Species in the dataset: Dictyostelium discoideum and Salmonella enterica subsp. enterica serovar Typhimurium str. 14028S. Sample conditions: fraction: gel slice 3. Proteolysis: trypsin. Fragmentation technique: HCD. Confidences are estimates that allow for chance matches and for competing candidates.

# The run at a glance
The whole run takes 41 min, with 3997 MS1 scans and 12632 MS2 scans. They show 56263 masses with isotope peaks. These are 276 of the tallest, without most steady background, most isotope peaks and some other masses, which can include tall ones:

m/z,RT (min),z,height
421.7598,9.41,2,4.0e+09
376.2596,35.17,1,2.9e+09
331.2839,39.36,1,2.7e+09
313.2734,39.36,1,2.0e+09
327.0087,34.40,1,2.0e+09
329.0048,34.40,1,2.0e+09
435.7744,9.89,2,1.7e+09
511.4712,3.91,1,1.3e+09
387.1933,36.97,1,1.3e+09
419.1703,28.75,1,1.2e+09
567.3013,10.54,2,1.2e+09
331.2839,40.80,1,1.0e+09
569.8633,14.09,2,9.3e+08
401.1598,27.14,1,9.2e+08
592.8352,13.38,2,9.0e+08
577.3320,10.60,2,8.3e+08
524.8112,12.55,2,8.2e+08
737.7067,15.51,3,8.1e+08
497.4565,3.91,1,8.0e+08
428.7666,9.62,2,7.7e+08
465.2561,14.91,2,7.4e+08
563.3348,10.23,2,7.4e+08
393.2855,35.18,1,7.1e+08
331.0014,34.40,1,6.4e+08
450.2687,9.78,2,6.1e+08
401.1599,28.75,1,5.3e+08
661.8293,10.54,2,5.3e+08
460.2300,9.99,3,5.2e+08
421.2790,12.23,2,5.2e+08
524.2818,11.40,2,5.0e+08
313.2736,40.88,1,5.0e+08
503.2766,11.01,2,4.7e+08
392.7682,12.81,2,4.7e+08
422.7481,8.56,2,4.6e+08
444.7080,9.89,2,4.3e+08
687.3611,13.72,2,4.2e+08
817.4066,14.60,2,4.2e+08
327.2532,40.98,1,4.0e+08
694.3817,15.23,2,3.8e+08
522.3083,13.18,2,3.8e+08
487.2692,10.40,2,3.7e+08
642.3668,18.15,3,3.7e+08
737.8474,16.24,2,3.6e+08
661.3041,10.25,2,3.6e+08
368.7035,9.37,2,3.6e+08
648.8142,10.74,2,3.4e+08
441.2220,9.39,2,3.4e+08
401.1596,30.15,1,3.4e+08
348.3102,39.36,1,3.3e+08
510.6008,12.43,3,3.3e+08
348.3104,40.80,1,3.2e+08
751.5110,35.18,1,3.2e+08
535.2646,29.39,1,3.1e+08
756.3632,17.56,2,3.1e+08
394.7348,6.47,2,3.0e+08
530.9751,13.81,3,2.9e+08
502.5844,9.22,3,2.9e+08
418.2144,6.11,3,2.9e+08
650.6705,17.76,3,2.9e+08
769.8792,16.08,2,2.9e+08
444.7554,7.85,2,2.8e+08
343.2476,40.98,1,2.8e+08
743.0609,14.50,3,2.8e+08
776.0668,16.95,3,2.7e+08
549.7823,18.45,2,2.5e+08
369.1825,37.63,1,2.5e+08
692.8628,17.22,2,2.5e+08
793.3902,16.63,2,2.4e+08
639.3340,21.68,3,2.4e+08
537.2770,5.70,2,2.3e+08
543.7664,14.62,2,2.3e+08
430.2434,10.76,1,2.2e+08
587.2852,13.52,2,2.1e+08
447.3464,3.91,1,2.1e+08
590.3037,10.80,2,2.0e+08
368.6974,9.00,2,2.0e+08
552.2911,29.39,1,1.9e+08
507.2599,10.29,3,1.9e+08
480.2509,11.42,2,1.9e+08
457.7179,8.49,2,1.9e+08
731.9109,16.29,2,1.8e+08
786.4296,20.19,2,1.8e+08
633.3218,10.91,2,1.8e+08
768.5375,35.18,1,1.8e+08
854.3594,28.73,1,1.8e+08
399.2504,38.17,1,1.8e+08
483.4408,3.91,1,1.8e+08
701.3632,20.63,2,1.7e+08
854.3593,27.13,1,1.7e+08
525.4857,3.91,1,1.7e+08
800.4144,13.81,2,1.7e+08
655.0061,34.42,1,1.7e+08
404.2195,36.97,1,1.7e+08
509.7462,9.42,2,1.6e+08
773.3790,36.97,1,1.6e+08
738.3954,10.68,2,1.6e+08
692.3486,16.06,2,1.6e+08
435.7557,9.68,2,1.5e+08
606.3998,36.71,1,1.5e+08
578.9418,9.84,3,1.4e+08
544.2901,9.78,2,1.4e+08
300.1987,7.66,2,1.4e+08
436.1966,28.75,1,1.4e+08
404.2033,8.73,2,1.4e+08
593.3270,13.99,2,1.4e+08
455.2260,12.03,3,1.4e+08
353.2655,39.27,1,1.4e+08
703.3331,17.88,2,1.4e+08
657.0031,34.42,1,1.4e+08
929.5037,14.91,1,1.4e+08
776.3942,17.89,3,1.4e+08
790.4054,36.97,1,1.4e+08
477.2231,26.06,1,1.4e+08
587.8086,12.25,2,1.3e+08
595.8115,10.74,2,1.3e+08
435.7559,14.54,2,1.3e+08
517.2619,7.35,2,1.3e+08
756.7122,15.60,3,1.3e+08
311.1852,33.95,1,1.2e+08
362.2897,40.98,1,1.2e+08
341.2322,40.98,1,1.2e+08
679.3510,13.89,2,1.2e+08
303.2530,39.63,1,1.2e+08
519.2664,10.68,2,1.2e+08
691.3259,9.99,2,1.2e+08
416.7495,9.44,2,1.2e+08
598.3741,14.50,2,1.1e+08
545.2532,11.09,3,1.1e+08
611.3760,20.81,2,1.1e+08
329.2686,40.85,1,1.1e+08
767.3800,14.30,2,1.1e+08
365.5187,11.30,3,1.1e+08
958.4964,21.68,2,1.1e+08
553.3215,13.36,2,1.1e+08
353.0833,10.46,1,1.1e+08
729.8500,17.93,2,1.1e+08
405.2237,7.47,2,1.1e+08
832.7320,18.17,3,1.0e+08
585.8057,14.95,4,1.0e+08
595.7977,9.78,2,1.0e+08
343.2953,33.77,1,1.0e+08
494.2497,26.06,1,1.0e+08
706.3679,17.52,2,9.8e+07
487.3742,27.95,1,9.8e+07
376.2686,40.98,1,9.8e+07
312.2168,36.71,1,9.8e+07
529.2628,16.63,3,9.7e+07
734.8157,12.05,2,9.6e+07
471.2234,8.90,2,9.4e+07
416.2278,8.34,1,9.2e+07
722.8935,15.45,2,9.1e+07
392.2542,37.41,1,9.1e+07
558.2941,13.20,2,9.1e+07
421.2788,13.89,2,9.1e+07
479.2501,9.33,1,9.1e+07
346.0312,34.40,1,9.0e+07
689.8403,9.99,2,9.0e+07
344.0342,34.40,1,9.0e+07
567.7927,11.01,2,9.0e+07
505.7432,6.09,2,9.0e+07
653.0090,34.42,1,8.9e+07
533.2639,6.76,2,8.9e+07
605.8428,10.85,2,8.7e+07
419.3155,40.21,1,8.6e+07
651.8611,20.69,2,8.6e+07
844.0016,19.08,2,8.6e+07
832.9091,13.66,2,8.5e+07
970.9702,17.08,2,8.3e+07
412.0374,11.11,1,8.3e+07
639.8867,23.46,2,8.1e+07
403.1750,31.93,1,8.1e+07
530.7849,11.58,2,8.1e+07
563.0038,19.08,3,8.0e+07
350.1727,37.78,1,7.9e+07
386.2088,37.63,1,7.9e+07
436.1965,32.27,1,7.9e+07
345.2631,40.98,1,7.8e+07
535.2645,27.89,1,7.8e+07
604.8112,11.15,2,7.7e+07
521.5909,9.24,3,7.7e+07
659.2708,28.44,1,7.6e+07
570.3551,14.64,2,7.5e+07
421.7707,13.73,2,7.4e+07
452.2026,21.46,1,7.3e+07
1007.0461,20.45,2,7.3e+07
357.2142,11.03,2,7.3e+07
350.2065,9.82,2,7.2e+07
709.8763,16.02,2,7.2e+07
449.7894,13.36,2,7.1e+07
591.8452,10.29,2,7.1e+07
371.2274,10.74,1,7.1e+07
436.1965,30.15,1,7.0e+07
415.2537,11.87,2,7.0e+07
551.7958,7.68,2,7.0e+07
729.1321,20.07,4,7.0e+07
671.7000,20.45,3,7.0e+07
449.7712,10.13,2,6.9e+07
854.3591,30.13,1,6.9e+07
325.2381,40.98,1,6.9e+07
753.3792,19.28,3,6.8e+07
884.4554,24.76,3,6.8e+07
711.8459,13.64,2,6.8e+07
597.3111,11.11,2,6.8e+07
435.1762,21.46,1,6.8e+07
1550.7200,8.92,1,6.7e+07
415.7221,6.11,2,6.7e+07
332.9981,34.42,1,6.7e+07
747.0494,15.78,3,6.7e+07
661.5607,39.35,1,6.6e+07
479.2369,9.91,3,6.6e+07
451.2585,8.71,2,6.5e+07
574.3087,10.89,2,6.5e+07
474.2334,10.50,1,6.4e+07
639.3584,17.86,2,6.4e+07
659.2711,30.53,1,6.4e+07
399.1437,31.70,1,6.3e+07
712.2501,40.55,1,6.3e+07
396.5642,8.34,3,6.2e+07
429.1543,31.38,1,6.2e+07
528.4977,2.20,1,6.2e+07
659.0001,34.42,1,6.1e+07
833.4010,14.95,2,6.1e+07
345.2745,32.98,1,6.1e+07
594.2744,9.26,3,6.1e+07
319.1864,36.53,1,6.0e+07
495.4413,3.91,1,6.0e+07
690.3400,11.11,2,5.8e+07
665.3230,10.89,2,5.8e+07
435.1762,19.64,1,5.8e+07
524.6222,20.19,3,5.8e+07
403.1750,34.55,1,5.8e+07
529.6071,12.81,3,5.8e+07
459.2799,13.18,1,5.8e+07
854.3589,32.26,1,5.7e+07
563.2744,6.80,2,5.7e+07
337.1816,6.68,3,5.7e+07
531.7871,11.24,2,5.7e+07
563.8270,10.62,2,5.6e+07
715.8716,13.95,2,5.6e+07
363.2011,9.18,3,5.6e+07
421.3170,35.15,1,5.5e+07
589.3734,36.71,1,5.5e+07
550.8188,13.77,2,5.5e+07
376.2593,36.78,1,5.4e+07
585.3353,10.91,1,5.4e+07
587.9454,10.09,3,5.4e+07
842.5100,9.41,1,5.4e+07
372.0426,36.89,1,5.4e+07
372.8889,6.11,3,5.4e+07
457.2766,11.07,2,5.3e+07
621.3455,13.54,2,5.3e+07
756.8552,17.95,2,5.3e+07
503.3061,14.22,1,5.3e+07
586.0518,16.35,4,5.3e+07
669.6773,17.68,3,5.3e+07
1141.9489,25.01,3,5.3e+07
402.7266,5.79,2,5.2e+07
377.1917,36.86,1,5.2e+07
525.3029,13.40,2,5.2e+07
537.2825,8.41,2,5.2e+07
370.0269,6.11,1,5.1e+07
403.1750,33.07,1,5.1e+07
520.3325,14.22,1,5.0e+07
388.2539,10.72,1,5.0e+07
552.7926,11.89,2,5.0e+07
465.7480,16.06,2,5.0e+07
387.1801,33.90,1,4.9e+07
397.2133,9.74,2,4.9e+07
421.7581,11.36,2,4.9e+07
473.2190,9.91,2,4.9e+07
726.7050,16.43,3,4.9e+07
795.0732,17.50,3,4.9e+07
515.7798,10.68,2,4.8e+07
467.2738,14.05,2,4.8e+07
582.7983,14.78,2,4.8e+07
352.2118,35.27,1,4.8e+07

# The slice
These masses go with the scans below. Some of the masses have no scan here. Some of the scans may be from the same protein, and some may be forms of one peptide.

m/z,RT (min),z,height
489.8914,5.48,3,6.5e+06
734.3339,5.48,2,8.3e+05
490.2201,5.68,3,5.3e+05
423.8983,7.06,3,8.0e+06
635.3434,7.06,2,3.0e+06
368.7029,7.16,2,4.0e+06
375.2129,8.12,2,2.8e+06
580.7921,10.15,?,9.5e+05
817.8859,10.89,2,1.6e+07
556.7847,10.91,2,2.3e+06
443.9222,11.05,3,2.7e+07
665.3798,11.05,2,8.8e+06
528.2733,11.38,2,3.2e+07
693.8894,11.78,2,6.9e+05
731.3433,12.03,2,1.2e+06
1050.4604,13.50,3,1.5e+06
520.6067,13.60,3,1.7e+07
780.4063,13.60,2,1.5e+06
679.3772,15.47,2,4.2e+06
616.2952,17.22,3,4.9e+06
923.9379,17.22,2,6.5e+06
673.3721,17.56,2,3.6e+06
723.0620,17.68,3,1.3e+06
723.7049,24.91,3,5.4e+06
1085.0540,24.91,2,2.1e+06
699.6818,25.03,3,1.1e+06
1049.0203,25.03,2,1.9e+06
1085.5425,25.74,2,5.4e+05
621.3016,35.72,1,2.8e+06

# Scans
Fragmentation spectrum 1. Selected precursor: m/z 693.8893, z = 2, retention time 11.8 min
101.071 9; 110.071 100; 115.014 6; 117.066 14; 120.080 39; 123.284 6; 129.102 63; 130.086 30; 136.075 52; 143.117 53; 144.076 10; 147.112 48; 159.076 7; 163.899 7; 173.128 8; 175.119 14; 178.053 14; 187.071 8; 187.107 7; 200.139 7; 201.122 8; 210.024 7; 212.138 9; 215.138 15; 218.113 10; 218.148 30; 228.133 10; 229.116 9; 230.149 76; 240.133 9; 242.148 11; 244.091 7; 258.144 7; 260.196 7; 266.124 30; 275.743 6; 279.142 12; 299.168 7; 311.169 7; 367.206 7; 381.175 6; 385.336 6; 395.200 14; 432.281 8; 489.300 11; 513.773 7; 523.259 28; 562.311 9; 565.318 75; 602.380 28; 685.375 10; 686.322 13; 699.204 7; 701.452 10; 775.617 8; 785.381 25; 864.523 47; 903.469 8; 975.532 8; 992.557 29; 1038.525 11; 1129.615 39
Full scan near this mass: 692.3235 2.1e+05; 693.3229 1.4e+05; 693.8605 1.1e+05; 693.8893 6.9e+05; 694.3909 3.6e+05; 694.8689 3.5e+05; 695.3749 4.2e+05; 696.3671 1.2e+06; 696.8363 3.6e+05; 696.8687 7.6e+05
Assignment: [Carbamidomethyl]-SIHQYVLGTLAK (confidence 0.70)
From: Glutamate dehydrogenase 2 (glud2, Q54VI3), if the peptide is right
Peak labels: 101.07 -> Imm-Q; 110.07 -> Imm-H; 117.07 -> a1+; 129.10 -> y1-H2O+; 130.09 -> y1-NH3+; 136.08 -> Imm-Y; 147.11 -> y1+; 159.08 -> int(GT); 200.14 -> y2-H2O+; 201.12 -> y2-NH3+; 215.14 -> int(TL); 218.15 -> y2+; 230.15 -> a2+; 240.13 -> b2-H2O+; 258.14 -> b2+; 266.12 -> int(HQ); 367.21 -> a3+; 395.20 -> b3+; 432.28 -> y4+; 489.30 -> y5+; 523.26 -> b4+; 565.32 -> y10++; 602.38 -> y6+; 685.38 -> parent-NH3++; 686.32 -> b5+; 701.45 -> y7+; 1038.53 -> b9-H2O+

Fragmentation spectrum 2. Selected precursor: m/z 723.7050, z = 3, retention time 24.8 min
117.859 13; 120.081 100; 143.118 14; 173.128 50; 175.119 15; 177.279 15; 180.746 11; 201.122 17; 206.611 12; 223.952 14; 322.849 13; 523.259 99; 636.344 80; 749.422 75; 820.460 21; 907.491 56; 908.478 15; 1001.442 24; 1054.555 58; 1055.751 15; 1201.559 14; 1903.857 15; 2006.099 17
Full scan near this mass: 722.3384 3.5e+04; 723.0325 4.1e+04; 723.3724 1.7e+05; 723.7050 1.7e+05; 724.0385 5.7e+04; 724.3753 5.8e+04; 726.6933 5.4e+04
Assignment: TVNNELDSQIFSAILSFNR isolated at M+1 (confidence 0.99)
From: Glutamate dehydrogenase 2 (glud2, Q54VI3)
Peak labels: 120.08 -> Imm-F; 173.13 -> a2+; 175.12 -> y1+; 201.12 -> b2+; 523.26 -> y4+; 636.34 -> y5+; 749.42 -> y6+; 820.46 -> y7+; 907.49 -> y8+; 1001.44 -> b9+; 1054.56 -> y9+

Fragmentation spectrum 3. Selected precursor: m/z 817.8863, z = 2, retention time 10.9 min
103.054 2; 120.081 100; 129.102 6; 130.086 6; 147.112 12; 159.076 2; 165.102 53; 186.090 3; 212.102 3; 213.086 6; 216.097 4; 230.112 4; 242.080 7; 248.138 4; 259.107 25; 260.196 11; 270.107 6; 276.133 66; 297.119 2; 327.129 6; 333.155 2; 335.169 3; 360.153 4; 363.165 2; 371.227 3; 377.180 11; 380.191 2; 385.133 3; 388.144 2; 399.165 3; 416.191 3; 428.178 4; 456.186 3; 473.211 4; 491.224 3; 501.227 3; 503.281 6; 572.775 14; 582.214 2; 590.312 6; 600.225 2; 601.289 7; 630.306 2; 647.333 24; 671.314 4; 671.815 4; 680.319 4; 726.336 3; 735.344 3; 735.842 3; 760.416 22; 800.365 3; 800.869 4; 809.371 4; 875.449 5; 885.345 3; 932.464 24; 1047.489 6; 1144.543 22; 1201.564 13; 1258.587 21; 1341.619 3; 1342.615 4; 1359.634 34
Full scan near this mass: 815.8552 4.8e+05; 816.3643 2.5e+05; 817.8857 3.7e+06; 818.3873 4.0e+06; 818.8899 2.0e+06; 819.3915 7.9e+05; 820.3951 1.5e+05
Assignment: FQTGGPDGDLGSNEIK (confidence 0.99)
From: Glutamate dehydrogenase 2 (glud2, Q54VI3)
Peak labels: 120.08 -> Imm-F; 129.10 -> y1-H2O+; 130.09 -> y1-NH3+; 147.11 -> y1+; 159.08 -> int(TG); 212.10 -> int(GGP); 213.09 -> int(PD); 216.10 -> int(TGG); 230.11 -> int(QT); 248.14 -> a2+; 259.11 -> b2-NH3+; 260.20 -> y2+; 270.11 -> int(GPD); 276.13 -> b2+; 327.13 -> int(GGPD); 360.15 -> b3-NH3+; 371.23 -> y3-H2O+; 377.18 -> b3+; 385.13 -> int(PDGD); 388.14 -> int(GSNE); 416.19 -> b4-H2O+; 473.21 -> b5-H2O+; 491.22 -> b5+; 503.28 -> y4+; 572.78 -> y11++; 590.31 -> y5+; 601.29 -> y12++; 630.31 -> y6-NH3+; 647.33 -> y6+; 671.31 -> y14-H2O++; 671.82 -> y14-H2O++ iso1; 680.32 -> y14++; 735.34 -> y15-H2O++; 735.84 -> y15-NH3++; 760.42 -> y7+; 809.37 -> parent-NH3++; 875.45 -> y8+; 932.46 -> y9+; 1047.49 -> y10+; 1144.54 -> y11+; 1201.56 -> y12+; 1258.59 -> y13+; 1341.62 -> y14-H2O+; 1342.62 -> y14-NH3+; 1359.63 -> y14+

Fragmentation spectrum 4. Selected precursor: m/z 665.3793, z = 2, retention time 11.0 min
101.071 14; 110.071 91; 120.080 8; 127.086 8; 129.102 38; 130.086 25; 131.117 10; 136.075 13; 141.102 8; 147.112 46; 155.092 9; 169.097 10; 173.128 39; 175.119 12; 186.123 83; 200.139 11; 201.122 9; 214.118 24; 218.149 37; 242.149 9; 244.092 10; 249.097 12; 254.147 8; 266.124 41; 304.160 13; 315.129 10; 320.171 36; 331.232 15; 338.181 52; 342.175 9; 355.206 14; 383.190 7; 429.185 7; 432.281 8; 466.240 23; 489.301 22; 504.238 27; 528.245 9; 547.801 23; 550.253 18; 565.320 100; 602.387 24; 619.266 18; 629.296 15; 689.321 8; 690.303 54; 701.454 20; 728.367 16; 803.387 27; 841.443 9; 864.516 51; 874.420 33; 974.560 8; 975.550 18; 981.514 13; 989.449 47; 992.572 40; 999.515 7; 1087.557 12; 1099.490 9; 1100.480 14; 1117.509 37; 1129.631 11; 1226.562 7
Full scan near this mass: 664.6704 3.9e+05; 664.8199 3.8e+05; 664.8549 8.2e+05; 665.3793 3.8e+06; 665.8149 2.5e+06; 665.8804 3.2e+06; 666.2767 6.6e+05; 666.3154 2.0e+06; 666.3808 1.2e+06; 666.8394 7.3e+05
Assignment: SIHQYVLGTLAK (confidence 0.99)
From: Glutamate dehydrogenase 2 (glud2, Q54VI3)
Peak labels: 101.07 -> Imm-Q; 110.07 -> Imm-H; 129.10 -> y1-H2O+; 130.09 -> y1-NH3+; 136.08 -> Imm-Y; 147.11 -> y1+; 173.13 -> a2+; 200.14 -> y2-H2O+; 201.12 -> b2+; 218.15 -> y2+; 266.12 -> int(HQ); 320.17 -> b3-H2O+; 331.23 -> y3+; 338.18 -> b3+; 429.19 -> int(HQY); 432.28 -> y4+; 466.24 -> b4+; 489.30 -> y5+; 547.80 -> b10-H2O++; 565.32 -> y10++; 602.39 -> y6+; 629.30 -> b5+; 701.45 -> y7+; 728.37 -> b6+; 841.44 -> b7+; 864.52 -> y8+; 974.56 -> y9-H2O+; 975.55 -> y9-NH3+; 981.51 -> b9-H2O+; 992.57 -> y9+; 999.52 -> b9+; 1129.63 -> y10+

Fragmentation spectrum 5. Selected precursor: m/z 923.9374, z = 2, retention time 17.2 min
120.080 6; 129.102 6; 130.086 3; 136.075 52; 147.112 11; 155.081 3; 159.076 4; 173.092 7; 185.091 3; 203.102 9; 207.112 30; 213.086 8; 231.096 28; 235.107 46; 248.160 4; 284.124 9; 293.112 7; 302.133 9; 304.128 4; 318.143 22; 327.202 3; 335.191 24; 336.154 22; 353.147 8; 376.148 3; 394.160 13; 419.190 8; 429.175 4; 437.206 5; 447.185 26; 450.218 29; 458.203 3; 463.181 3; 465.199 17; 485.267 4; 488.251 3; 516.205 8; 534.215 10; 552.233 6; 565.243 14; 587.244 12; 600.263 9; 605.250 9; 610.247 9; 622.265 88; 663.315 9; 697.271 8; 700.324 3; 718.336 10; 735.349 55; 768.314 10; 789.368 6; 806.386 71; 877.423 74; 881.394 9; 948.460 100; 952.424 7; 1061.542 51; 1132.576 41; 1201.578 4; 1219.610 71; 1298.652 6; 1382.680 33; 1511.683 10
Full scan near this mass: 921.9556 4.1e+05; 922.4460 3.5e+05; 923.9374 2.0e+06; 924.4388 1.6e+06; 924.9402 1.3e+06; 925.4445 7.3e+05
Assignment: YATEYSALAAAIGDDSTK (confidence 0.99)
From: Glutamate dehydrogenase 2 (glud2, Q54VI3)
Peak labels: 129.10 -> y1-H2O+; 130.09 -> y1-NH3+; 136.08 -> Imm-Y; 147.11 -> y1+; 155.08 -> int(AT-H2O); 159.08 -> int(SA); 173.09 -> int(AT); 203.10 -> int(TE-CO); 207.11 -> a2+; 213.09 -> int(TE-H2O); 231.10 -> int(TE); 235.11 -> b2+; 248.16 -> y2+; 284.12 -> int(ATE-H2O); 293.11 -> int(EY); 302.13 -> int(ATE); 318.14 -> b3-H2O+; 327.20 -> int(ALAA); 335.19 -> y3+; 336.15 -> b3+; 376.15 -> int(TEY-H2O); 394.16 -> int(TEY); 447.19 -> b4-H2O+; 450.22 -> y4+; 465.20 -> b4+; 565.24 -> y5+; 610.25 -> b5-H2O+; 622.27 -> y6+; 735.35 -> y7+; 768.31 -> b7-H2O+; 806.39 -> y8+; 877.42 -> y9+; 881.39 -> b8-H2O+; 948.46 -> y10+; 1061.54 -> y11+; 1132.58 -> y12+; 1219.61 -> y13+; 1382.68 -> y14+

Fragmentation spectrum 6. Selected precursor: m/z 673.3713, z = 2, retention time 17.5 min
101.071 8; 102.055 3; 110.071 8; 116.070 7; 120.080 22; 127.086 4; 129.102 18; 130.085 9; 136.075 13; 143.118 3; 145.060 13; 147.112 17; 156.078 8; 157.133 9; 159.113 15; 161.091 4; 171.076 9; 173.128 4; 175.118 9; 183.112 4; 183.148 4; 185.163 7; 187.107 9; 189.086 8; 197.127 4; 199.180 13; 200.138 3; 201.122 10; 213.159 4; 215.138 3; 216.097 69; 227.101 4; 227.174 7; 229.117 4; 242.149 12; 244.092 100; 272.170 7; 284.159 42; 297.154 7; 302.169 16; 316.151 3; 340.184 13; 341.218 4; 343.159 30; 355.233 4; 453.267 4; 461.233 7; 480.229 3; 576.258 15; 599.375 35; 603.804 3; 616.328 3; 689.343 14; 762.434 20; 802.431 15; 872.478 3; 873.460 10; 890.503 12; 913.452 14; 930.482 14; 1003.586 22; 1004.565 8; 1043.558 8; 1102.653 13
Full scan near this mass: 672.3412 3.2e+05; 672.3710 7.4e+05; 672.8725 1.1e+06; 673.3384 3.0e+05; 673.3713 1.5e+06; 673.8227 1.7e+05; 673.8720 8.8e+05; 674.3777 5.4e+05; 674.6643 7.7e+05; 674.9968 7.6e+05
Assignment: D[Carbamidomethyl]AVLQYPELIK (confidence 0.45); alternatively [Carbamidomethyl]-DAVLQYPELIK (confidence 0.25)
Too few site-determining ions to place the modification firmly.
From: Glutamate dehydrogenase 2 (glud2, Q54VI3), if the peptide is right
Peak labels (first sequence): 101.07 -> Imm-Q; 102.06 -> Imm-E; 129.10 -> y1-H2O+; 130.09 -> y1-NH3+; 136.08 -> Imm-Y; 145.06 -> a1+; 147.11 -> y1+; 185.16 -> int(VL-CO); 199.18 -> int(LI-CO); 213.16 -> int(VL); 216.10 -> a2+; 227.10 -> int(PE); 227.17 -> int(LI); 242.15 -> int(LQ); 244.09 -> b2+; 340.18 -> int(PEL); 341.22 -> int(VLQ); 343.16 -> b3+; 453.27 -> int(PELI); 599.38 -> y5+; 762.43 -> y6+; 872.48 -> y7-H2O+; 873.46 -> y7-NH3+; 890.50 -> y7+; 1003.59 -> y8+; 1102.65 -> y9+

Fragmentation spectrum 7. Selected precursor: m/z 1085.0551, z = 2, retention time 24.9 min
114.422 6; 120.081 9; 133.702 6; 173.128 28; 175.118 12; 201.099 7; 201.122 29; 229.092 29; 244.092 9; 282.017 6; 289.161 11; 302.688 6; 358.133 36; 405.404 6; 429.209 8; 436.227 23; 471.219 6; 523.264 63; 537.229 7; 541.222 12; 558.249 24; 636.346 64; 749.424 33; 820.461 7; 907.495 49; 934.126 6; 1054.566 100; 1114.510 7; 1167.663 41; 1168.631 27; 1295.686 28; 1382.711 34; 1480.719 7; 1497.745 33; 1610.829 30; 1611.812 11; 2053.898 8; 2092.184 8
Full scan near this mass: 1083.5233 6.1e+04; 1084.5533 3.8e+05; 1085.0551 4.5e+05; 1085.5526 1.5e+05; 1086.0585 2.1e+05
Assignment: TVNNELDSQIFSAILSFNR isolated at M+1 (confidence 0.99)
From: Glutamate dehydrogenase 2 (glud2, Q54VI3)
Peak labels: 120.08 -> Imm-F; 173.13 -> a2+; 175.12 -> y1+; 201.10 -> int(NN-CO); 201.12 -> b2+; 229.09 -> int(NN); 244.09 -> int(NE); 289.16 -> y2+; 358.13 -> int(NNE); 429.21 -> b4+; 436.23 -> y3+; 471.22 -> int(NNEL); 523.26 -> y4+; 541.22 -> b5-NH3+; 558.25 -> b5+; 636.35 -> y5+; 749.42 -> y6+; 820.46 -> y7+; 907.50 -> y8+; 1054.57 -> y9+; 1167.66 -> y10+; 1295.69 -> y11+; 1480.72 -> y13-NH3+; 1497.75 -> y13+; 1610.83 -> y14+

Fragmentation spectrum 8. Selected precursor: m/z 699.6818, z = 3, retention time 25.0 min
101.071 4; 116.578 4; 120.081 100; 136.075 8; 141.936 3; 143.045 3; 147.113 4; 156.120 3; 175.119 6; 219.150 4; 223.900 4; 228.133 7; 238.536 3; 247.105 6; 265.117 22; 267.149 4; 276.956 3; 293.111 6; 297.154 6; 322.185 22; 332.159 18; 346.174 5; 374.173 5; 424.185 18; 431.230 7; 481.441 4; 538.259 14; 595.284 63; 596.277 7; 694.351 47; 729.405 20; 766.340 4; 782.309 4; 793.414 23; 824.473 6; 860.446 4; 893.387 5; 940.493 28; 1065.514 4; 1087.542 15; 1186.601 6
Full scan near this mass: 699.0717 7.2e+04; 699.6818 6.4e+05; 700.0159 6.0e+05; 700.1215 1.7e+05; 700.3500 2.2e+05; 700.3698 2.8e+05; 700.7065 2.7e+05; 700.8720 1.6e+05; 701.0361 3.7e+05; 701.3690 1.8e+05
Assignment: EYVSTPYAVFFVVGSEFR (confidence 0.99)
From: Glutamate dehydrogenase 2 (glud2, Q54VI3)
Peak labels: 120.08 -> Imm-F; 136.08 -> Imm-Y; 175.12 -> y1+; 265.12 -> a2+; 293.11 -> b2+; 322.19 -> y2+; 332.16 -> int(PYA); 374.17 -> b3-H2O+; 538.26 -> y4+; 595.28 -> y5+; 694.35 -> y6+; 793.41 -> y7+; 893.39 -> b8-H2O+; 940.49 -> y8+; 1087.54 -> y9+; 1186.60 -> y10+

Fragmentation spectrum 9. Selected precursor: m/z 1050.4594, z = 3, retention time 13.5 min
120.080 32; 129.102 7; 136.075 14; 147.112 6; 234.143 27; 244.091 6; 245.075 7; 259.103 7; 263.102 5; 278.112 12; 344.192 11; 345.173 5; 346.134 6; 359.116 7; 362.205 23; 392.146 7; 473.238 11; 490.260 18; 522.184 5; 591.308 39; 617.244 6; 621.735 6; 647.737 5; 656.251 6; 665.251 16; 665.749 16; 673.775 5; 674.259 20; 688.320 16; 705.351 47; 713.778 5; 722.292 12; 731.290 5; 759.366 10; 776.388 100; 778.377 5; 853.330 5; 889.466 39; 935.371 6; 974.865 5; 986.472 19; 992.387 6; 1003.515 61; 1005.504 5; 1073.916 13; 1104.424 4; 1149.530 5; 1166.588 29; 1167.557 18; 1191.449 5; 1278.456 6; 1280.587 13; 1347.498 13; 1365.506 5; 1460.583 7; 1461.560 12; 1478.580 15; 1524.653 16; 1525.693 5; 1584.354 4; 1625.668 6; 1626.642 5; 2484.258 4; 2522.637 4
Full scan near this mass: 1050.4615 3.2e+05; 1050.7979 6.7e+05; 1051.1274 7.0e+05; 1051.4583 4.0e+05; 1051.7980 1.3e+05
Assignment: SGNSTQYDHNSSSLFDENYNLANTQQSK (confidence 0.99)
From: Glutamate dehydrogenase 2 (glud2, Q54VI3)
Peak labels: 120.08 -> Imm-F; 129.10 -> y1-H2O+; 136.08 -> Imm-Y; 147.11 -> y1+; 234.14 -> y2+; 244.09 -> int(EN); 245.08 -> int(DE); 259.10 -> b3+; 263.10 -> int(FD); 278.11 -> int(NY); 344.19 -> y3-H2O+; 345.17 -> y3-NH3+; 346.13 -> b4+; 359.12 -> int(DEN); 362.21 -> y3+; 392.15 -> int(FDE); 473.24 -> y4-NH3+; 490.26 -> y4+; 522.18 -> int(DENY); 591.31 -> y5+; 674.26 -> b13-H2O++; 688.32 -> y6-NH3+; 705.35 -> y6+; 731.29 -> b14-NH3++; 759.37 -> y7-NH3+; 776.39 -> y7+; 853.33 -> b8+; 889.47 -> y8+; 935.37 -> b17++; 986.47 -> y9-NH3+; 992.39 -> b18++; 1003.52 -> y9+; 1073.92 -> b19++; 1104.42 -> b10+; 1166.59 -> y10+; 1191.45 -> b11+; 1347.50 -> b13-H2O+; 1365.51 -> b13+; 1460.58 -> b14-H2O+; 1461.56 -> b14-NH3+; 1625.67 -> b15+

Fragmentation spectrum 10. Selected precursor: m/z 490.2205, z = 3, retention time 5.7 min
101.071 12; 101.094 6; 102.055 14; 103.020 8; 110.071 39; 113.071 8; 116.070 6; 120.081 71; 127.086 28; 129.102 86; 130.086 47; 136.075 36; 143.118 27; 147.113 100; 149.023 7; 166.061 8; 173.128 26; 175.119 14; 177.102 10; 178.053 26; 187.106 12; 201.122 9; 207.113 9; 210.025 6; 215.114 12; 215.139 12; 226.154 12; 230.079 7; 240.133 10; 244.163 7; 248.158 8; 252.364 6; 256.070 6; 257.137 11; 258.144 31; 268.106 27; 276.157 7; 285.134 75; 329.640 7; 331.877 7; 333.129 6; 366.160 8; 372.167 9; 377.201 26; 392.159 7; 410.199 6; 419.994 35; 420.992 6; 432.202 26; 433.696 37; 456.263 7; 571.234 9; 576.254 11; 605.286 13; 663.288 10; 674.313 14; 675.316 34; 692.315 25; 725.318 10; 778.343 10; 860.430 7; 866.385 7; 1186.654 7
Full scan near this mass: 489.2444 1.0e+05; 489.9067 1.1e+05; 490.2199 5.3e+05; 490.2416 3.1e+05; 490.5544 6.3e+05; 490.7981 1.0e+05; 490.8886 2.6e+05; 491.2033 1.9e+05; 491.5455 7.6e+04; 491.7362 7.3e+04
Assignment: FHFSGSNSNNTQ[Deamidated]K (confidence 0.95)
From: Glutamate dehydrogenase 2 (glud2, Q54VI3)
Peak labels: 110.07 -> Imm-H; 120.08 -> Imm-F; 129.10 -> y1-H2O+; 130.09 -> y1-NH3+; 147.11 -> y1+; 257.14 -> a2+; 258.14 -> y2-H2O+; 276.16 -> y2+; 285.13 -> b2+; 372.17 -> int(HFS); 377.20 -> y3+; 432.20 -> b3+; 576.25 -> b5+; 605.29 -> y5+; 663.29 -> b6+; 674.31 -> y6-H2O+; 692.32 -> y6+

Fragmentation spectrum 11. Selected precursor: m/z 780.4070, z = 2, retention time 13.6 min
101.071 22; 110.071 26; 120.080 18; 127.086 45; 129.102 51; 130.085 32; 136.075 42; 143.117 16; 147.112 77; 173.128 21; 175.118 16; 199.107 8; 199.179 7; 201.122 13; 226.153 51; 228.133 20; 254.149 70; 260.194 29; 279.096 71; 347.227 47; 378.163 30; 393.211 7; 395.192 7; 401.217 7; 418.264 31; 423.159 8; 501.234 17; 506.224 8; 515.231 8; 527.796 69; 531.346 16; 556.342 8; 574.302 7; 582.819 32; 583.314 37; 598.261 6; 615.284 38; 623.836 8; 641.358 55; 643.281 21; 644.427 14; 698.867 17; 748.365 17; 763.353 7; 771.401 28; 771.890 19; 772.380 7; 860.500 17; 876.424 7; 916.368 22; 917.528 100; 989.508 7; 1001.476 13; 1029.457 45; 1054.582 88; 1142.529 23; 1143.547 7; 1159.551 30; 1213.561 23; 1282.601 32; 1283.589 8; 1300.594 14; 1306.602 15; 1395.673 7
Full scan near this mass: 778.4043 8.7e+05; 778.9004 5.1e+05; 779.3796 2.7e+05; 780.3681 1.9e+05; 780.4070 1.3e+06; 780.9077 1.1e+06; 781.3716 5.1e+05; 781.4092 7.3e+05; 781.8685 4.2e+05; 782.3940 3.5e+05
Assignment: YDVQHGSEILASIK (confidence 0.99)
From: Glutamate dehydrogenase 2 (glud2, Q54VI3)
Peak labels: 101.07 -> Imm-Q; 110.07 -> Imm-H; 129.10 -> y1-H2O+; 130.09 -> y1-NH3+; 136.08 -> Imm-Y; 147.11 -> y1+; 173.13 -> int(SI-CO); 201.12 -> int(SI); 228.13 -> int(VQ); 260.19 -> y2+; 279.10 -> b2+; 347.23 -> y3+; 378.16 -> b3+; 418.26 -> y4+; 506.22 -> b4+; 515.23 -> b9++; 527.80 -> y10++; 531.35 -> y5+; 582.82 -> y11-H2O++; 583.31 -> y11-NH3++; 615.28 -> a5+; 641.36 -> y12++; 643.28 -> b5+; 644.43 -> y6+; 698.87 -> y13++; 771.40 -> parent-H2O++; 771.89 -> parent-NH3++; 860.50 -> y8+; 916.37 -> b8+; 917.53 -> y9+; 1029.46 -> b9+; 1054.58 -> y10+; 1142.53 -> b10+; 1213.56 -> b11+; 1282.60 -> b12-H2O+; 1283.59 -> b12-NH3+; 1300.59 -> b12+; 1395.67 -> b13-H2O+

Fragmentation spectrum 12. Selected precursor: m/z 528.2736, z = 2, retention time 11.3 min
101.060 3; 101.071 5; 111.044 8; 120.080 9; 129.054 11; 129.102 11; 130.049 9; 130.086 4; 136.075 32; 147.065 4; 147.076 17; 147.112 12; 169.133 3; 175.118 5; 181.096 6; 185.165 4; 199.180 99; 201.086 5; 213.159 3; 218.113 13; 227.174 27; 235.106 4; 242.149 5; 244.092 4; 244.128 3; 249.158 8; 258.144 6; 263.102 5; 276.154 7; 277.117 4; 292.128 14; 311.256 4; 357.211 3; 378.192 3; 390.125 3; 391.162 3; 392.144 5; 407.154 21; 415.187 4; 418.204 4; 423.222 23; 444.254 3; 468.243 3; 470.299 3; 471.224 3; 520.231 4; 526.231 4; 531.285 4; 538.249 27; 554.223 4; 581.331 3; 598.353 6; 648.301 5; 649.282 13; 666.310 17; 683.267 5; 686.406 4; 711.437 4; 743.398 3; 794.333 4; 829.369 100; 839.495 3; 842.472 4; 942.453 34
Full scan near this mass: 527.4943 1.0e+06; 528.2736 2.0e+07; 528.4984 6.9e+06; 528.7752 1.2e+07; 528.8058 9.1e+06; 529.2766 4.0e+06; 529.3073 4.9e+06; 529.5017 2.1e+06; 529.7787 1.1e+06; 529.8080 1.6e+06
Assignment: ILYQDFEK (confidence 0.99)
From: Glutamate dehydrogenase 2 (glud2, Q54VI3)
Peak labels: 101.07 -> Imm-Q; 120.08 -> Imm-F; 129.10 -> y1-H2O+; 130.09 -> y1-NH3+; 136.08 -> Imm-Y; 147.11 -> y1+; 199.18 -> a2+; 227.17 -> b2+; 235.11 -> int(DF-CO); 244.09 -> int(QD); 258.14 -> y2-H2O+; 263.10 -> int(DF); 276.15 -> y2+; 277.12 -> int(FE); 292.13 -> int(YQ); 391.16 -> int(QDF); 392.14 -> int(DFE); 407.15 -> int(YQD); 415.19 -> y6++; 423.22 -> y3+; 538.25 -> y4+; 554.22 -> int(YQDF); 648.30 -> y5-H2O+; 649.28 -> y5-NH3+; 666.31 -> y5+; 829.37 -> y6+; 942.45 -> y7+

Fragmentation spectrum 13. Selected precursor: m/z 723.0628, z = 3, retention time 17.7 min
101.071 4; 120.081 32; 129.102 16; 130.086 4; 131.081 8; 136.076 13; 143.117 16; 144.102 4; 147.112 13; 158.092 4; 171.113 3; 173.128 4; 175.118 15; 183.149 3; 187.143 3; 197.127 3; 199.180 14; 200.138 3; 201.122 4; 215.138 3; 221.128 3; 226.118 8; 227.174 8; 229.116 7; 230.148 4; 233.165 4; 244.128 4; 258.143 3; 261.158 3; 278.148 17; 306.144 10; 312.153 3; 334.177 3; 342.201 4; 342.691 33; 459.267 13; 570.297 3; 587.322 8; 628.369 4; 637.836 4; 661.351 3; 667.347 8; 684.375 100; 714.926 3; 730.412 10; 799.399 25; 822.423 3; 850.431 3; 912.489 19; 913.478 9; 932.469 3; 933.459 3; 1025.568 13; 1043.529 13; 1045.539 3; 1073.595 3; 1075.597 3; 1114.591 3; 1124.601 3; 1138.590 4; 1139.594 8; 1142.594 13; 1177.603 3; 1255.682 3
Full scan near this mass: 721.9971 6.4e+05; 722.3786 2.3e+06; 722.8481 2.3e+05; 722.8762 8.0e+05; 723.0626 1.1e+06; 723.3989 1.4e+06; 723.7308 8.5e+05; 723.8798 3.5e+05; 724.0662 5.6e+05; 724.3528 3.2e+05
Assignment: DKTIGIVDGSGVLLDPQGLNR (confidence 0.99)
From: Glutamate dehydrogenase 2 (glud2, Q54VI3)
Peak labels: 101.07 -> Imm-Q; 143.12 -> int(IG-CO); 158.09 -> y1-NH3+; 171.11 -> int(IG); 175.12 -> y1+; 187.14 -> int(TI-CO); 197.13 -> int(TI-H2O); 199.18 -> int(LL-CO); 201.12 -> int(LD-CO); 215.14 -> int(TI); 226.12 -> b2-H2O+; 227.17 -> int(LL); 229.12 -> int(LD); 230.15 -> int(KT); 244.13 -> b2+; 258.14 -> b5++; 334.18 -> y6-NH3++; 342.20 -> int(LLD); 342.69 -> y6++; 459.27 -> y4+; 570.30 -> y5-NH3+; 587.32 -> y5+; 628.37 -> b6+; 667.35 -> y6-NH3+; 684.38 -> y6+; 799.40 -> y7+; 912.49 -> y8+; 1025.57 -> y9+; 1043.53 -> b11+; 1124.60 -> b12-H2O+; 1142.59 -> b12+; 1255.68 -> b13+

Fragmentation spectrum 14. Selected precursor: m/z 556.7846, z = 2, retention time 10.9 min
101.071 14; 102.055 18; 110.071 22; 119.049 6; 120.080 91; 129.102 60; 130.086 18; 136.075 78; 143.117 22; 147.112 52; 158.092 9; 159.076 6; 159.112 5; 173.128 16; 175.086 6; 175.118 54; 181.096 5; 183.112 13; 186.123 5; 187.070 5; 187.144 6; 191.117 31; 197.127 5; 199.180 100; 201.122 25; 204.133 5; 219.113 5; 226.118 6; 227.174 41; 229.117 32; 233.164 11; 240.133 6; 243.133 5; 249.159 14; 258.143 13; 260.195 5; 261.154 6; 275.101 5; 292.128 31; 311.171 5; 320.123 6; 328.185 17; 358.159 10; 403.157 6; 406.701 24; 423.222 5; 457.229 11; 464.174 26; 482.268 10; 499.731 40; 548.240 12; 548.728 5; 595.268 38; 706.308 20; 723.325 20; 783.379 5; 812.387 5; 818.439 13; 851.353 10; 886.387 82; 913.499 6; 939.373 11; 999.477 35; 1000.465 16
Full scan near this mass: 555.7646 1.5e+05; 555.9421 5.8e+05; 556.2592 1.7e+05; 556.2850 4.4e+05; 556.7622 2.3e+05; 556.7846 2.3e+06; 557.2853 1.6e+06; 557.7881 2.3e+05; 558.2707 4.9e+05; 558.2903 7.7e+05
Against scan 12, this peptide measures about 57.02 Da heavier. Recurring here: scan 12's b2+, y1+ and y3+. Shifted by that mass: scan 12's y4+ to 595.27, y5+ to 723.33, y6+ to 886.39, y7+ to 999.48.
Assignment: ILYQD[Carbamidomethyl]FEK (confidence 0.90)
From: Glutamate dehydrogenase 2 (glud2, Q54VI3)
Peak labels: 101.07 -> Imm-Q; 102.06 -> Imm-E; 120.08 -> Imm-F; 129.10 -> y1-H2O+; 130.09 -> y1-NH3+; 136.08 -> Imm-Y; 147.11 -> y1+; 199.18 -> a2+; 227.17 -> b2+; 258.14 -> y2-H2O+; 292.13 -> int(YQ); 320.12 -> int(D[Carbamidomethyl]F); 423.22 -> y3+; 464.17 -> int(YQD[Carbamidomethyl]); 595.27 -> y4+; 706.31 -> y5-NH3+; 723.33 -> y5+; 886.39 -> y6+; 999.48 -> y7+

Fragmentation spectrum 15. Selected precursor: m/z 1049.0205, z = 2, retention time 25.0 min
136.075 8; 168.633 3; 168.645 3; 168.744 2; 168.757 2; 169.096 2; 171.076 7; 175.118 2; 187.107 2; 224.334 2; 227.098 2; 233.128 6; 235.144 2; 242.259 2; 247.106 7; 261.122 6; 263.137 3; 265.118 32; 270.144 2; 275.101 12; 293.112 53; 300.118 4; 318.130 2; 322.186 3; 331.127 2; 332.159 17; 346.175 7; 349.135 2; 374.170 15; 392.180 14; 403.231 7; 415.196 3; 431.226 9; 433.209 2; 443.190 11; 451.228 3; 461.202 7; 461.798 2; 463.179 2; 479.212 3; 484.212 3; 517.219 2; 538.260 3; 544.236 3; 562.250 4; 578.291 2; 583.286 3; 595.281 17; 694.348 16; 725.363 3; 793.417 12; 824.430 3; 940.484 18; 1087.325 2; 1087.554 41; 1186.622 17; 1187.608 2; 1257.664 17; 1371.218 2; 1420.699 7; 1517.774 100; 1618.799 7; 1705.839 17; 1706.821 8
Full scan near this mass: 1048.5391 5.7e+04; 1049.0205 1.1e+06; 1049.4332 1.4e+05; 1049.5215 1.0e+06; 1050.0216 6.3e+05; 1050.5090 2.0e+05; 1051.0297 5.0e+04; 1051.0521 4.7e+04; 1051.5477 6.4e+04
The same neutral mass as scan 8, at another charge and at about the same time. The peaks in common include scan 8's y2+, y4+, y5+, y6+, y7+, y8+, y9+ and y10+.
Assignment: EYVSTPYAVFFVVGSEFR (confidence 0.99)
From: Glutamate dehydrogenase 2 (glud2, Q54VI3)
Peak labels: 136.08 -> Imm-Y; 169.10 -> int(VS-H2O); 175.12 -> y1+; 187.11 -> int(VS); 233.13 -> int(PY-CO); 235.14 -> int(YV-CO); 261.12 -> int(PY); 263.14 -> int(YV); 265.12 -> a2+; 275.10 -> b2-H2O+; 293.11 -> b2+; 322.19 -> y2+; 332.16 -> int(PYA); 374.17 -> b3-H2O+; 392.18 -> b3+; 403.23 -> int(FVVG); 431.23 -> int(PYAV); 433.21 -> int(TPYA); 451.23 -> y3+; 461.20 -> b4-H2O+; 479.21 -> b4+; 538.26 -> y4+; 562.25 -> b5-H2O+; 578.29 -> int(PYAVF); 595.28 -> y5+; 694.35 -> y6+; 725.36 -> int(PYAVFF); 793.42 -> y7+; 940.48 -> y8+; 1087.55 -> y9+; 1186.62 -> y10+; 1257.66 -> y11+; 1517.77 -> y13+; 1705.84 -> y15+

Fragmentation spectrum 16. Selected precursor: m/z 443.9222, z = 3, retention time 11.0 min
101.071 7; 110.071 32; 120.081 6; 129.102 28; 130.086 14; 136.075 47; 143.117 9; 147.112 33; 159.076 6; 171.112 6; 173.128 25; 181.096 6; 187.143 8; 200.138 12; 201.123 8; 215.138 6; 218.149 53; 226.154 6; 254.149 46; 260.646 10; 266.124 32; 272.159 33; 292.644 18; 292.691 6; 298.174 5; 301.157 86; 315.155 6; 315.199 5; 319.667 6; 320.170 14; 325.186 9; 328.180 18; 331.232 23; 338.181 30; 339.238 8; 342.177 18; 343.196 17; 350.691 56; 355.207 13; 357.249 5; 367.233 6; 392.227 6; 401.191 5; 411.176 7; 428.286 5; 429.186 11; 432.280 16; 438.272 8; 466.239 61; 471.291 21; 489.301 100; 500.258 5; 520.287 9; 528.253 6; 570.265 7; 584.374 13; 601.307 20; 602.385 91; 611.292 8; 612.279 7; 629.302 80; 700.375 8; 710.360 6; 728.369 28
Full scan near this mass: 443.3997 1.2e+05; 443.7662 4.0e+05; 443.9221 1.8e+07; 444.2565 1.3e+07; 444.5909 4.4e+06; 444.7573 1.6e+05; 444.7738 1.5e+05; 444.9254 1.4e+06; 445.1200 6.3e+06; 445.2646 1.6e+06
Same neutral mass as scan 4, at another charge and at about the same time. Shared peaks include scan 4's b5+, b6+, y1+, y2+, y3+, y4+, y5+ and y6+.
Assignment: SIHQYVLGTLAK (confidence 0.99)
From: Glutamate dehydrogenase 2 (glud2, Q54VI3)
Peak labels: 101.07 -> Imm-Q; 110.07 -> Imm-H; 129.10 -> y1-H2O+; 130.09 -> y1-NH3+; 136.08 -> Imm-Y; 143.12 -> int(LG-CO); 147.11 -> y1+; 159.08 -> int(GT); 171.11 -> int(LG); 173.13 -> a2+; 187.14 -> int(TL-CO); 200.14 -> y2-H2O+; 201.12 -> b2+; 215.14 -> int(TL); 218.15 -> y2+; 254.15 -> int(LGT-H2O); 266.12 -> int(HQ); 272.16 -> int(LGT); 292.69 -> y6-H2O++; 315.16 -> b5++; 320.17 -> b3-H2O+; 331.23 -> y3+; 338.18 -> b3+; 343.20 -> int(GTLA); 429.19 -> int(HQY); 432.28 -> y4+; 466.24 -> b4+; 471.29 -> y5-H2O+; 489.30 -> y5+; 528.25 -> int(HQYV); 584.37 -> y6-H2O+; 601.31 -> a5+; 602.39 -> y6+; 611.29 -> b5-H2O+; 612.28 -> b5-NH3+; 629.30 -> b5+; 700.38 -> a6+; 710.36 -> b6-H2O+; 728.37 -> b6+

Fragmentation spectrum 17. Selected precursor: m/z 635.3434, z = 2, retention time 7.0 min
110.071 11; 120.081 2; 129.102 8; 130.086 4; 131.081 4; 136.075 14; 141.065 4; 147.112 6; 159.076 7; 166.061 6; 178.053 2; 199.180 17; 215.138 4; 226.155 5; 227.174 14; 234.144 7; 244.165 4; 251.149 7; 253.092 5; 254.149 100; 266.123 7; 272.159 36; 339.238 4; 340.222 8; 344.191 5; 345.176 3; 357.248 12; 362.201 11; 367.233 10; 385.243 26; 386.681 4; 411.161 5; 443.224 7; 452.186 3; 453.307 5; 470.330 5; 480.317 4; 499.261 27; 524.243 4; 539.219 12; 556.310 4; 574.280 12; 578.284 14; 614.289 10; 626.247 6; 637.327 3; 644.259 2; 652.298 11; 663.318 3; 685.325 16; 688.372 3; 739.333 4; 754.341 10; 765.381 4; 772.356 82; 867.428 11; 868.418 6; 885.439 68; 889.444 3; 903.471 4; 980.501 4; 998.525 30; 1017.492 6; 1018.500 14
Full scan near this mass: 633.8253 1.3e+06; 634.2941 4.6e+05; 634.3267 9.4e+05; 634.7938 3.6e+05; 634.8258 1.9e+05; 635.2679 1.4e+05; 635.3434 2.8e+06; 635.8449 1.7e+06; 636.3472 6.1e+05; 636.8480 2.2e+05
Assignment: GTILLSADHQSK (confidence 0.99)
From: Glutamate dehydrogenase 2 (glud2, Q54VI3)
Peak labels: 110.07 -> Imm-H; 129.10 -> y1-H2O+; 130.09 -> y1-NH3+; 131.08 -> a2+; 141.07 -> b2-H2O+; 147.11 -> y1+; 159.08 -> b2+; 199.18 -> int(IL-CO); 215.14 -> int(TI); 227.17 -> int(IL); 234.14 -> y2+; 244.17 -> a3+; 253.09 -> int(DH); 254.15 -> b3-H2O+; 266.12 -> int(HQ); 272.16 -> b3+; 344.19 -> y3-H2O+; 345.18 -> y3-NH3+; 357.25 -> a4+; 362.20 -> y3+; 367.23 -> b4-H2O+; 385.24 -> b4+; 386.68 -> y7++; 411.16 -> int(SADH); 443.22 -> y8++; 452.19 -> int(ADHQ); 480.32 -> b5-H2O+; 499.26 -> y4+; 556.31 -> y10++; 614.29 -> y5+; 685.33 -> y6+; 754.34 -> y7-H2O+; 772.36 -> y7+; 867.43 -> y8-H2O+; 868.42 -> y8-NH3+; 885.44 -> y8+; 998.53 -> y9+

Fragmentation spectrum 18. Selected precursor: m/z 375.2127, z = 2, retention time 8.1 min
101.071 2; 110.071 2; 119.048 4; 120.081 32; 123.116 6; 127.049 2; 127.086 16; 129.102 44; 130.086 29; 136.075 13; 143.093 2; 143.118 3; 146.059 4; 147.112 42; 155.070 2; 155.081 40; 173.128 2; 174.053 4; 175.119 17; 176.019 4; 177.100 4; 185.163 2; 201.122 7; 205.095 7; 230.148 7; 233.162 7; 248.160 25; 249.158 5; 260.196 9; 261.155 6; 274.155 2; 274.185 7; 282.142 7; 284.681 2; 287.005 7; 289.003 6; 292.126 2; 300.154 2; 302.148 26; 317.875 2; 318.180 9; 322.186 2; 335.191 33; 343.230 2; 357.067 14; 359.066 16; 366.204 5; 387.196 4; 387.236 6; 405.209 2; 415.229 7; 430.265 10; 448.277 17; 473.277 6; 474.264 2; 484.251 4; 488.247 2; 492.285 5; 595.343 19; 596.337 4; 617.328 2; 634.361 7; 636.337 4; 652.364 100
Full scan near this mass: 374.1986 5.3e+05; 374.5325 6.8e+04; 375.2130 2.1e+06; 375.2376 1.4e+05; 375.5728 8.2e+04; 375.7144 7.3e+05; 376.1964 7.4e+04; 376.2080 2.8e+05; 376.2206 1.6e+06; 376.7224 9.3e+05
Assignment: PGFLSTK (confidence 0.99)
From: Glutamate dehydrogenase 2 (glud2, Q54VI3)
Peak labels: 120.08 -> Imm-F; 127.09 -> a2+; 129.10 -> y1-H2O+; 130.09 -> y1-NH3+; 147.11 -> y1+; 155.08 -> b2+; 173.13 -> int(LS-CO); 177.10 -> int(GF-CO); 201.12 -> int(LS); 205.10 -> int(GF); 230.15 -> y2-H2O+; 248.16 -> y2+; 274.16 -> a3+; 302.15 -> b3+; 318.18 -> int(GFL); 335.19 -> y3+; 366.20 -> parent-H2O++; 387.24 -> a4+; 405.21 -> int(GFLS); 415.23 -> b4+; 430.27 -> y4-H2O+; 448.28 -> y4+; 484.25 -> b5-H2O+; 595.34 -> y5+; 652.36 -> y6+

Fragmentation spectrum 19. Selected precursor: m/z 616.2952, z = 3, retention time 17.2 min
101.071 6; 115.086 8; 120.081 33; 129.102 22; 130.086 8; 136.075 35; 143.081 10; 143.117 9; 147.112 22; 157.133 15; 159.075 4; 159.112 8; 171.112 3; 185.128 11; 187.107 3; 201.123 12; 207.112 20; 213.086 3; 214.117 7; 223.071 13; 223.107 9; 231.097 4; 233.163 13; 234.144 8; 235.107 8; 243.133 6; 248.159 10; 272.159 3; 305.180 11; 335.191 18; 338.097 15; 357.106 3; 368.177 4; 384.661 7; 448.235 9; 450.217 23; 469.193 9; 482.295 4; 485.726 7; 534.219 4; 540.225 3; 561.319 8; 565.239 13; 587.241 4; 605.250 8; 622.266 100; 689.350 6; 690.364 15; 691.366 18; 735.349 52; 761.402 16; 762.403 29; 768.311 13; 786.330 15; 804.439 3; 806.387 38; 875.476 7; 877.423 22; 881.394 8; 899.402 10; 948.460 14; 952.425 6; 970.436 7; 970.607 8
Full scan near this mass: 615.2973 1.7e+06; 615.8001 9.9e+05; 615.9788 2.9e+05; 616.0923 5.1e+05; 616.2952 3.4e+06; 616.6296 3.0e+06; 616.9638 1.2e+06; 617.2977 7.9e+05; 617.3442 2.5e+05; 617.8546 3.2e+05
Same neutral mass as scan 5, at another charge and at about the same time. The peaks in common include that scan's y3+, y4+, y5+, y6+, y7+, y8+, y9+ and y10+.
Assignment: YATEYSALAAAIGDDSTK (confidence 0.99)
From: Glutamate dehydrogenase 2 (glud2, Q54VI3)
Peak labels: 115.09 -> int(AA-CO); 129.10 -> y1-H2O+; 130.09 -> y1-NH3+; 136.08 -> Imm-Y; 143.08 -> int(AA); 143.12 -> int(IG-CO); 147.11 -> y1+; 157.13 -> int(AL-CO); 159.08 -> int(SA); 171.11 -> int(IG); 185.13 -> int(AL); 207.11 -> a2+; 213.09 -> int(TE-H2O); 214.12 -> int(AAA); 231.10 -> int(TE); 235.11 -> b2+; 248.16 -> y2+; 272.16 -> int(SAL); 335.19 -> y3+; 368.18 -> y7++; 450.22 -> y4+; 565.24 -> y5+; 622.27 -> y6+; 735.35 -> y7+; 768.31 -> b7-H2O+; 786.33 -> b7+; 806.39 -> y8+; 877.42 -> y9+; 881.39 -> b8-H2O+; 899.40 -> b8+; 948.46 -> y10+

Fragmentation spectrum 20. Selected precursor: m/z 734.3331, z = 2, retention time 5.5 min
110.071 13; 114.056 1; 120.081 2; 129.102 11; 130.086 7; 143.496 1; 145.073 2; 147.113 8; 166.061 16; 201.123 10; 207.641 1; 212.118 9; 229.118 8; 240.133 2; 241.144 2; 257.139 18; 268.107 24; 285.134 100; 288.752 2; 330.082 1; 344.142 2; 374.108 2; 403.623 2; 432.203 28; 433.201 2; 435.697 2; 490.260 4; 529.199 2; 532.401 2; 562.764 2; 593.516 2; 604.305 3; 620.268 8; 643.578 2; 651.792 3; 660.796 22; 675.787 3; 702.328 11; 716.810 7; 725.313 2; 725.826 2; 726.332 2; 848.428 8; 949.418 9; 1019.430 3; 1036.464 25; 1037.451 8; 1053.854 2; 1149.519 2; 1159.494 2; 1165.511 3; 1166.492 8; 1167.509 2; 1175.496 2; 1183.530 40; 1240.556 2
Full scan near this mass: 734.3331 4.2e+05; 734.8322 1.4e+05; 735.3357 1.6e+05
Relative to scan 10, this peptide measures about 0.99 Da lighter. Shared peaks include that scan's b2+, b3+ and y1+. Shifted by that mass: scan 10's y5+ to 604.31.
Assignment: FHFSGSNSNNTQK (confidence 0.99)
From: Glutamate dehydrogenase 2 (glud2, Q54VI3)
Peak labels: 110.07 -> Imm-H; 120.08 -> Imm-F; 129.10 -> y1-H2O+; 130.09 -> y1-NH3+; 147.11 -> y1+; 257.14 -> a2+; 285.13 -> b2+; 432.20 -> b3+; 490.26 -> y4+; 604.31 -> y5+; 651.79 -> y12-H2O++; 660.80 -> y12++; 725.83 -> parent-NH3++; 726.33 -> parent-NH3++ iso1; 949.42 -> y9+; 1019.43 -> y10-NH3+; 1036.46 -> y10+; 1165.51 -> y11-H2O+; 1166.49 -> y11-NH3+; 1175.50 -> b11-H2O+; 1183.53 -> y11+

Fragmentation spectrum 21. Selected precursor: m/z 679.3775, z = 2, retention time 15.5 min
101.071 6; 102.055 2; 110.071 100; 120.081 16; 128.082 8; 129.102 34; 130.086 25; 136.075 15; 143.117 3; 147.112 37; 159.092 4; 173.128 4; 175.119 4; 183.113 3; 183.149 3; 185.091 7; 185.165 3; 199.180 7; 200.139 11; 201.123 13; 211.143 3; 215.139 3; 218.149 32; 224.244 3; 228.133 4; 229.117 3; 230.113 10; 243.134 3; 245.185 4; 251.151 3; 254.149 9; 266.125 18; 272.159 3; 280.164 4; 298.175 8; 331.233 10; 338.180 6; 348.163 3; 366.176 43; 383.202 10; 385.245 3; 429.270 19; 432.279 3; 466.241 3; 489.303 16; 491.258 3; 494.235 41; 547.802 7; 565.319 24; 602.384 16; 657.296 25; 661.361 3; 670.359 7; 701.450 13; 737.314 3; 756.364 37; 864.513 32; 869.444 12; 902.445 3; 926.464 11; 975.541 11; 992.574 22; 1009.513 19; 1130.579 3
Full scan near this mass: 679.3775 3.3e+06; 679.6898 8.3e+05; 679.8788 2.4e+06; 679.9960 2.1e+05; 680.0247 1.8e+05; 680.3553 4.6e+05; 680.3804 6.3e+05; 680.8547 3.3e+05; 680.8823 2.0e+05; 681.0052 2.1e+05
Against scan 16, the neutral mass is about 28.00 Da heavier. Recurring here: scan 16's y1+, y2+, y3+, y4+, y5+ and y6+. Shifted by that mass: scan 16's b2+ to 229.12, b3+ to 366.18, b4+ to 494.24, b5+ to 657.30, b6+ to 756.36.
Assignment: [Formyl]-SIHQYVLGTLAK (confidence 0.85)
From: Glutamate dehydrogenase 2 (glud2, Q54VI3)
Peak labels: 101.07 -> Imm-Q; 110.07 -> Imm-H; 129.10 -> y1-H2O+; 130.09 -> y1-NH3+; 136.08 -> Imm-Y; 147.11 -> y1+; 200.14 -> y2-H2O+; 201.12 -> a2+; 215.14 -> int(TL); 218.15 -> y2+; 229.12 -> b2+; 251.15 -> int(IH); 254.15 -> int(LGT-H2O); 266.13 -> int(HQ); 272.16 -> int(LGT); 331.23 -> y3+; 338.18 -> a3+; 348.16 -> b3-H2O+; 366.18 -> b3+; 385.25 -> int(LGTL); 432.28 -> y4+; 466.24 -> a4+; 489.30 -> y5+; 494.24 -> b4+; 565.32 -> y10++; 602.38 -> y6+; 657.30 -> b5+; 701.45 -> y7+; 756.36 -> b6+; 864.51 -> y8+; 869.44 -> b7+; 926.46 -> b8+; 975.54 -> y9-NH3+; 992.57 -> y9+; 1009.51 -> b9-H2O+

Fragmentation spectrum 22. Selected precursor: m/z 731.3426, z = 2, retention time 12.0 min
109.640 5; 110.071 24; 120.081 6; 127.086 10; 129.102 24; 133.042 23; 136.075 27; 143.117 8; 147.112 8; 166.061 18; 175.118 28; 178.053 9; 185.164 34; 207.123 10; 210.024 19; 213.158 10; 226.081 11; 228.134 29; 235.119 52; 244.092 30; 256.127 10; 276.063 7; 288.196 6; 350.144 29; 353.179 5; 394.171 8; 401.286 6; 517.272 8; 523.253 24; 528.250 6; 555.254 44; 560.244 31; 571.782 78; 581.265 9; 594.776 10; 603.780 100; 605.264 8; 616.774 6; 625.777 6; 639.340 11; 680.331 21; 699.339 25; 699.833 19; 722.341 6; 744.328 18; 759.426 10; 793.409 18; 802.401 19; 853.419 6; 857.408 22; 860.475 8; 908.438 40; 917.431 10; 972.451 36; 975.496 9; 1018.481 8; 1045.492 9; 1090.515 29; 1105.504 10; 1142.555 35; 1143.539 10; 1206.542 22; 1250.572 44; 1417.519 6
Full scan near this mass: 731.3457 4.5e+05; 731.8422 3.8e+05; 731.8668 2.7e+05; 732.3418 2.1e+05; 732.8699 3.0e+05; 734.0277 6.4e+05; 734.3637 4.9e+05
Assignment: [Formyl]-GGIPHDLYGM[Oxidation]TTR (confidence 0.75)
From: Glutamate dehydrogenase 2 (glud2, Q54VI3), if the peptide is right
Peak labels: 110.07 -> Imm-H; 136.08 -> Imm-Y; 175.12 -> y1+; 228.13 -> a3+; 256.13 -> b3+; 350.14 -> int(PHD); 353.18 -> b4+; 517.27 -> y5-CH4SO+; 523.25 -> y9-CH4SO++; 555.25 -> y9++; 571.78 -> y10-CH4SO++; 581.27 -> y5+; 594.78 -> y10-H2O++; 603.78 -> y10++; 605.26 -> b6+; 680.33 -> y12-NH3++; 699.34 -> parent-CH4SO++; 722.34 -> parent-H2O++; 744.33 -> y6+; 793.41 -> y7-CH4SO+; 857.41 -> y7+; 908.44 -> y8-CH4SO+; 972.45 -> y8+; 1045.49 -> y9-CH4SO+; 1142.56 -> y10-CH4SO+; 1206.54 -> y10+

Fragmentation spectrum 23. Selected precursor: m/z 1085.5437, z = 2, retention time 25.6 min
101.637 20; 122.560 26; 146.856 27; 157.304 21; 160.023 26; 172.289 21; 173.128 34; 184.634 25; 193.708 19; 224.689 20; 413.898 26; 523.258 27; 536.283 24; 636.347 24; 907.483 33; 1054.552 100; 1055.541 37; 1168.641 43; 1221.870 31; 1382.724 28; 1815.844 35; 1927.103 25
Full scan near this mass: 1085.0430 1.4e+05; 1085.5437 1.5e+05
Assignment: TVNN[Deamidated]ELDSQIFSAILSFNR isolated at M+1 (confidence 0.50); alternatively TVN[Deamidated]NELDSQIFSAILSFNR isolated at M+1 (confidence 0.40)
From: Glutamate dehydrogenase 2 (glud2, Q54VI3)
Peak labels (first sequence): 173.13 -> a2+; 523.26 -> y4+; 636.35 -> y5+; 907.48 -> y8+; 1054.55 -> y9+; 1382.72 -> y12+

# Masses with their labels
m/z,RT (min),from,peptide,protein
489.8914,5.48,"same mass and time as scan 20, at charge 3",FHFSGSNSNNTQK,glud2
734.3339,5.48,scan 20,FHFSGSNSNNTQK,glud2
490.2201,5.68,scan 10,FHFSGSNSNNTQ[Deamidated]K,glud2
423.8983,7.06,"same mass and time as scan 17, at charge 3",GTILLSADHQSK,glud2
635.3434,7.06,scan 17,GTILLSADHQSK,glud2
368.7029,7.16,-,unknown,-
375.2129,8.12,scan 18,PGFLSTK,glud2
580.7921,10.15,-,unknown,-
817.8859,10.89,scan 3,FQTGGPDGDLGSNEIK,glud2
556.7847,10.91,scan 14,ILYQD[Carbamidomethyl]FEK,glud2
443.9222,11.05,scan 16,SIHQYVLGTLAK,glud2
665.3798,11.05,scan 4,SIHQYVLGTLAK,glud2
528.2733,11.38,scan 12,ILYQDFEK,glud2
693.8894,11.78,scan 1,[Carbamidomethyl]-SIHQYVLGTLAK (uncertain),"glud2, if the peptide is right"
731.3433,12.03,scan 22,[Formyl]-GGIPHDLYGM[Oxidation]TTR (uncertain),"glud2, if the peptide is right"
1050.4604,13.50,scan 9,SGNSTQYDHNSSSLFDENYNLANTQQSK,glud2
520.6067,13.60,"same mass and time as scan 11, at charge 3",YDVQHGSEILASIK,glud2
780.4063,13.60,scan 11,YDVQHGSEILASIK,glud2
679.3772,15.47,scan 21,[Formyl]-SIHQYVLGTLAK,glud2
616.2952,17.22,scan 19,YATEYSALAAAIGDDSTK,glud2
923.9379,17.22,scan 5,YATEYSALAAAIGDDSTK,glud2
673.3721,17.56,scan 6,D[Carbamidomethyl]AVLQYPELIK (only a guess),"glud2, if the peptide is right"
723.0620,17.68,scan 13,DKTIGIVDGSGVLLDPQGLNR,glud2
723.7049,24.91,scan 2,TVNNELDSQIFSAILSFNR isolated at M+1,glud2
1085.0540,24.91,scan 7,TVNNELDSQIFSAILSFNR isolated at M+1,glud2
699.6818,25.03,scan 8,EYVSTPYAVFFVVGSEFR,glud2
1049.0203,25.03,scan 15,EYVSTPYAVFFVVGSEFR,glud2
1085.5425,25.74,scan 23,TVNN[Deamidated]ELDSQIFSAILSFNR isolated at M+1 (uncertain),glud2
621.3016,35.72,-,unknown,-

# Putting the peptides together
- Scans 2, 3, 4, 5, 7, 8, 9, 10, 11, 12, 13, 14, 15, 16, 17, 18, 19, 20, 21 and 23: 12 peptides of Glutamate dehydrogenase 2 (glud2, Q54VI3). These scans cover residues 390-407, 441-475, 477-495, 516-540, 559-586, 597-608, 692-703, 714-729 and 733-753 of its 1042 residues. Scans 1, 6 and 22 may belong here too.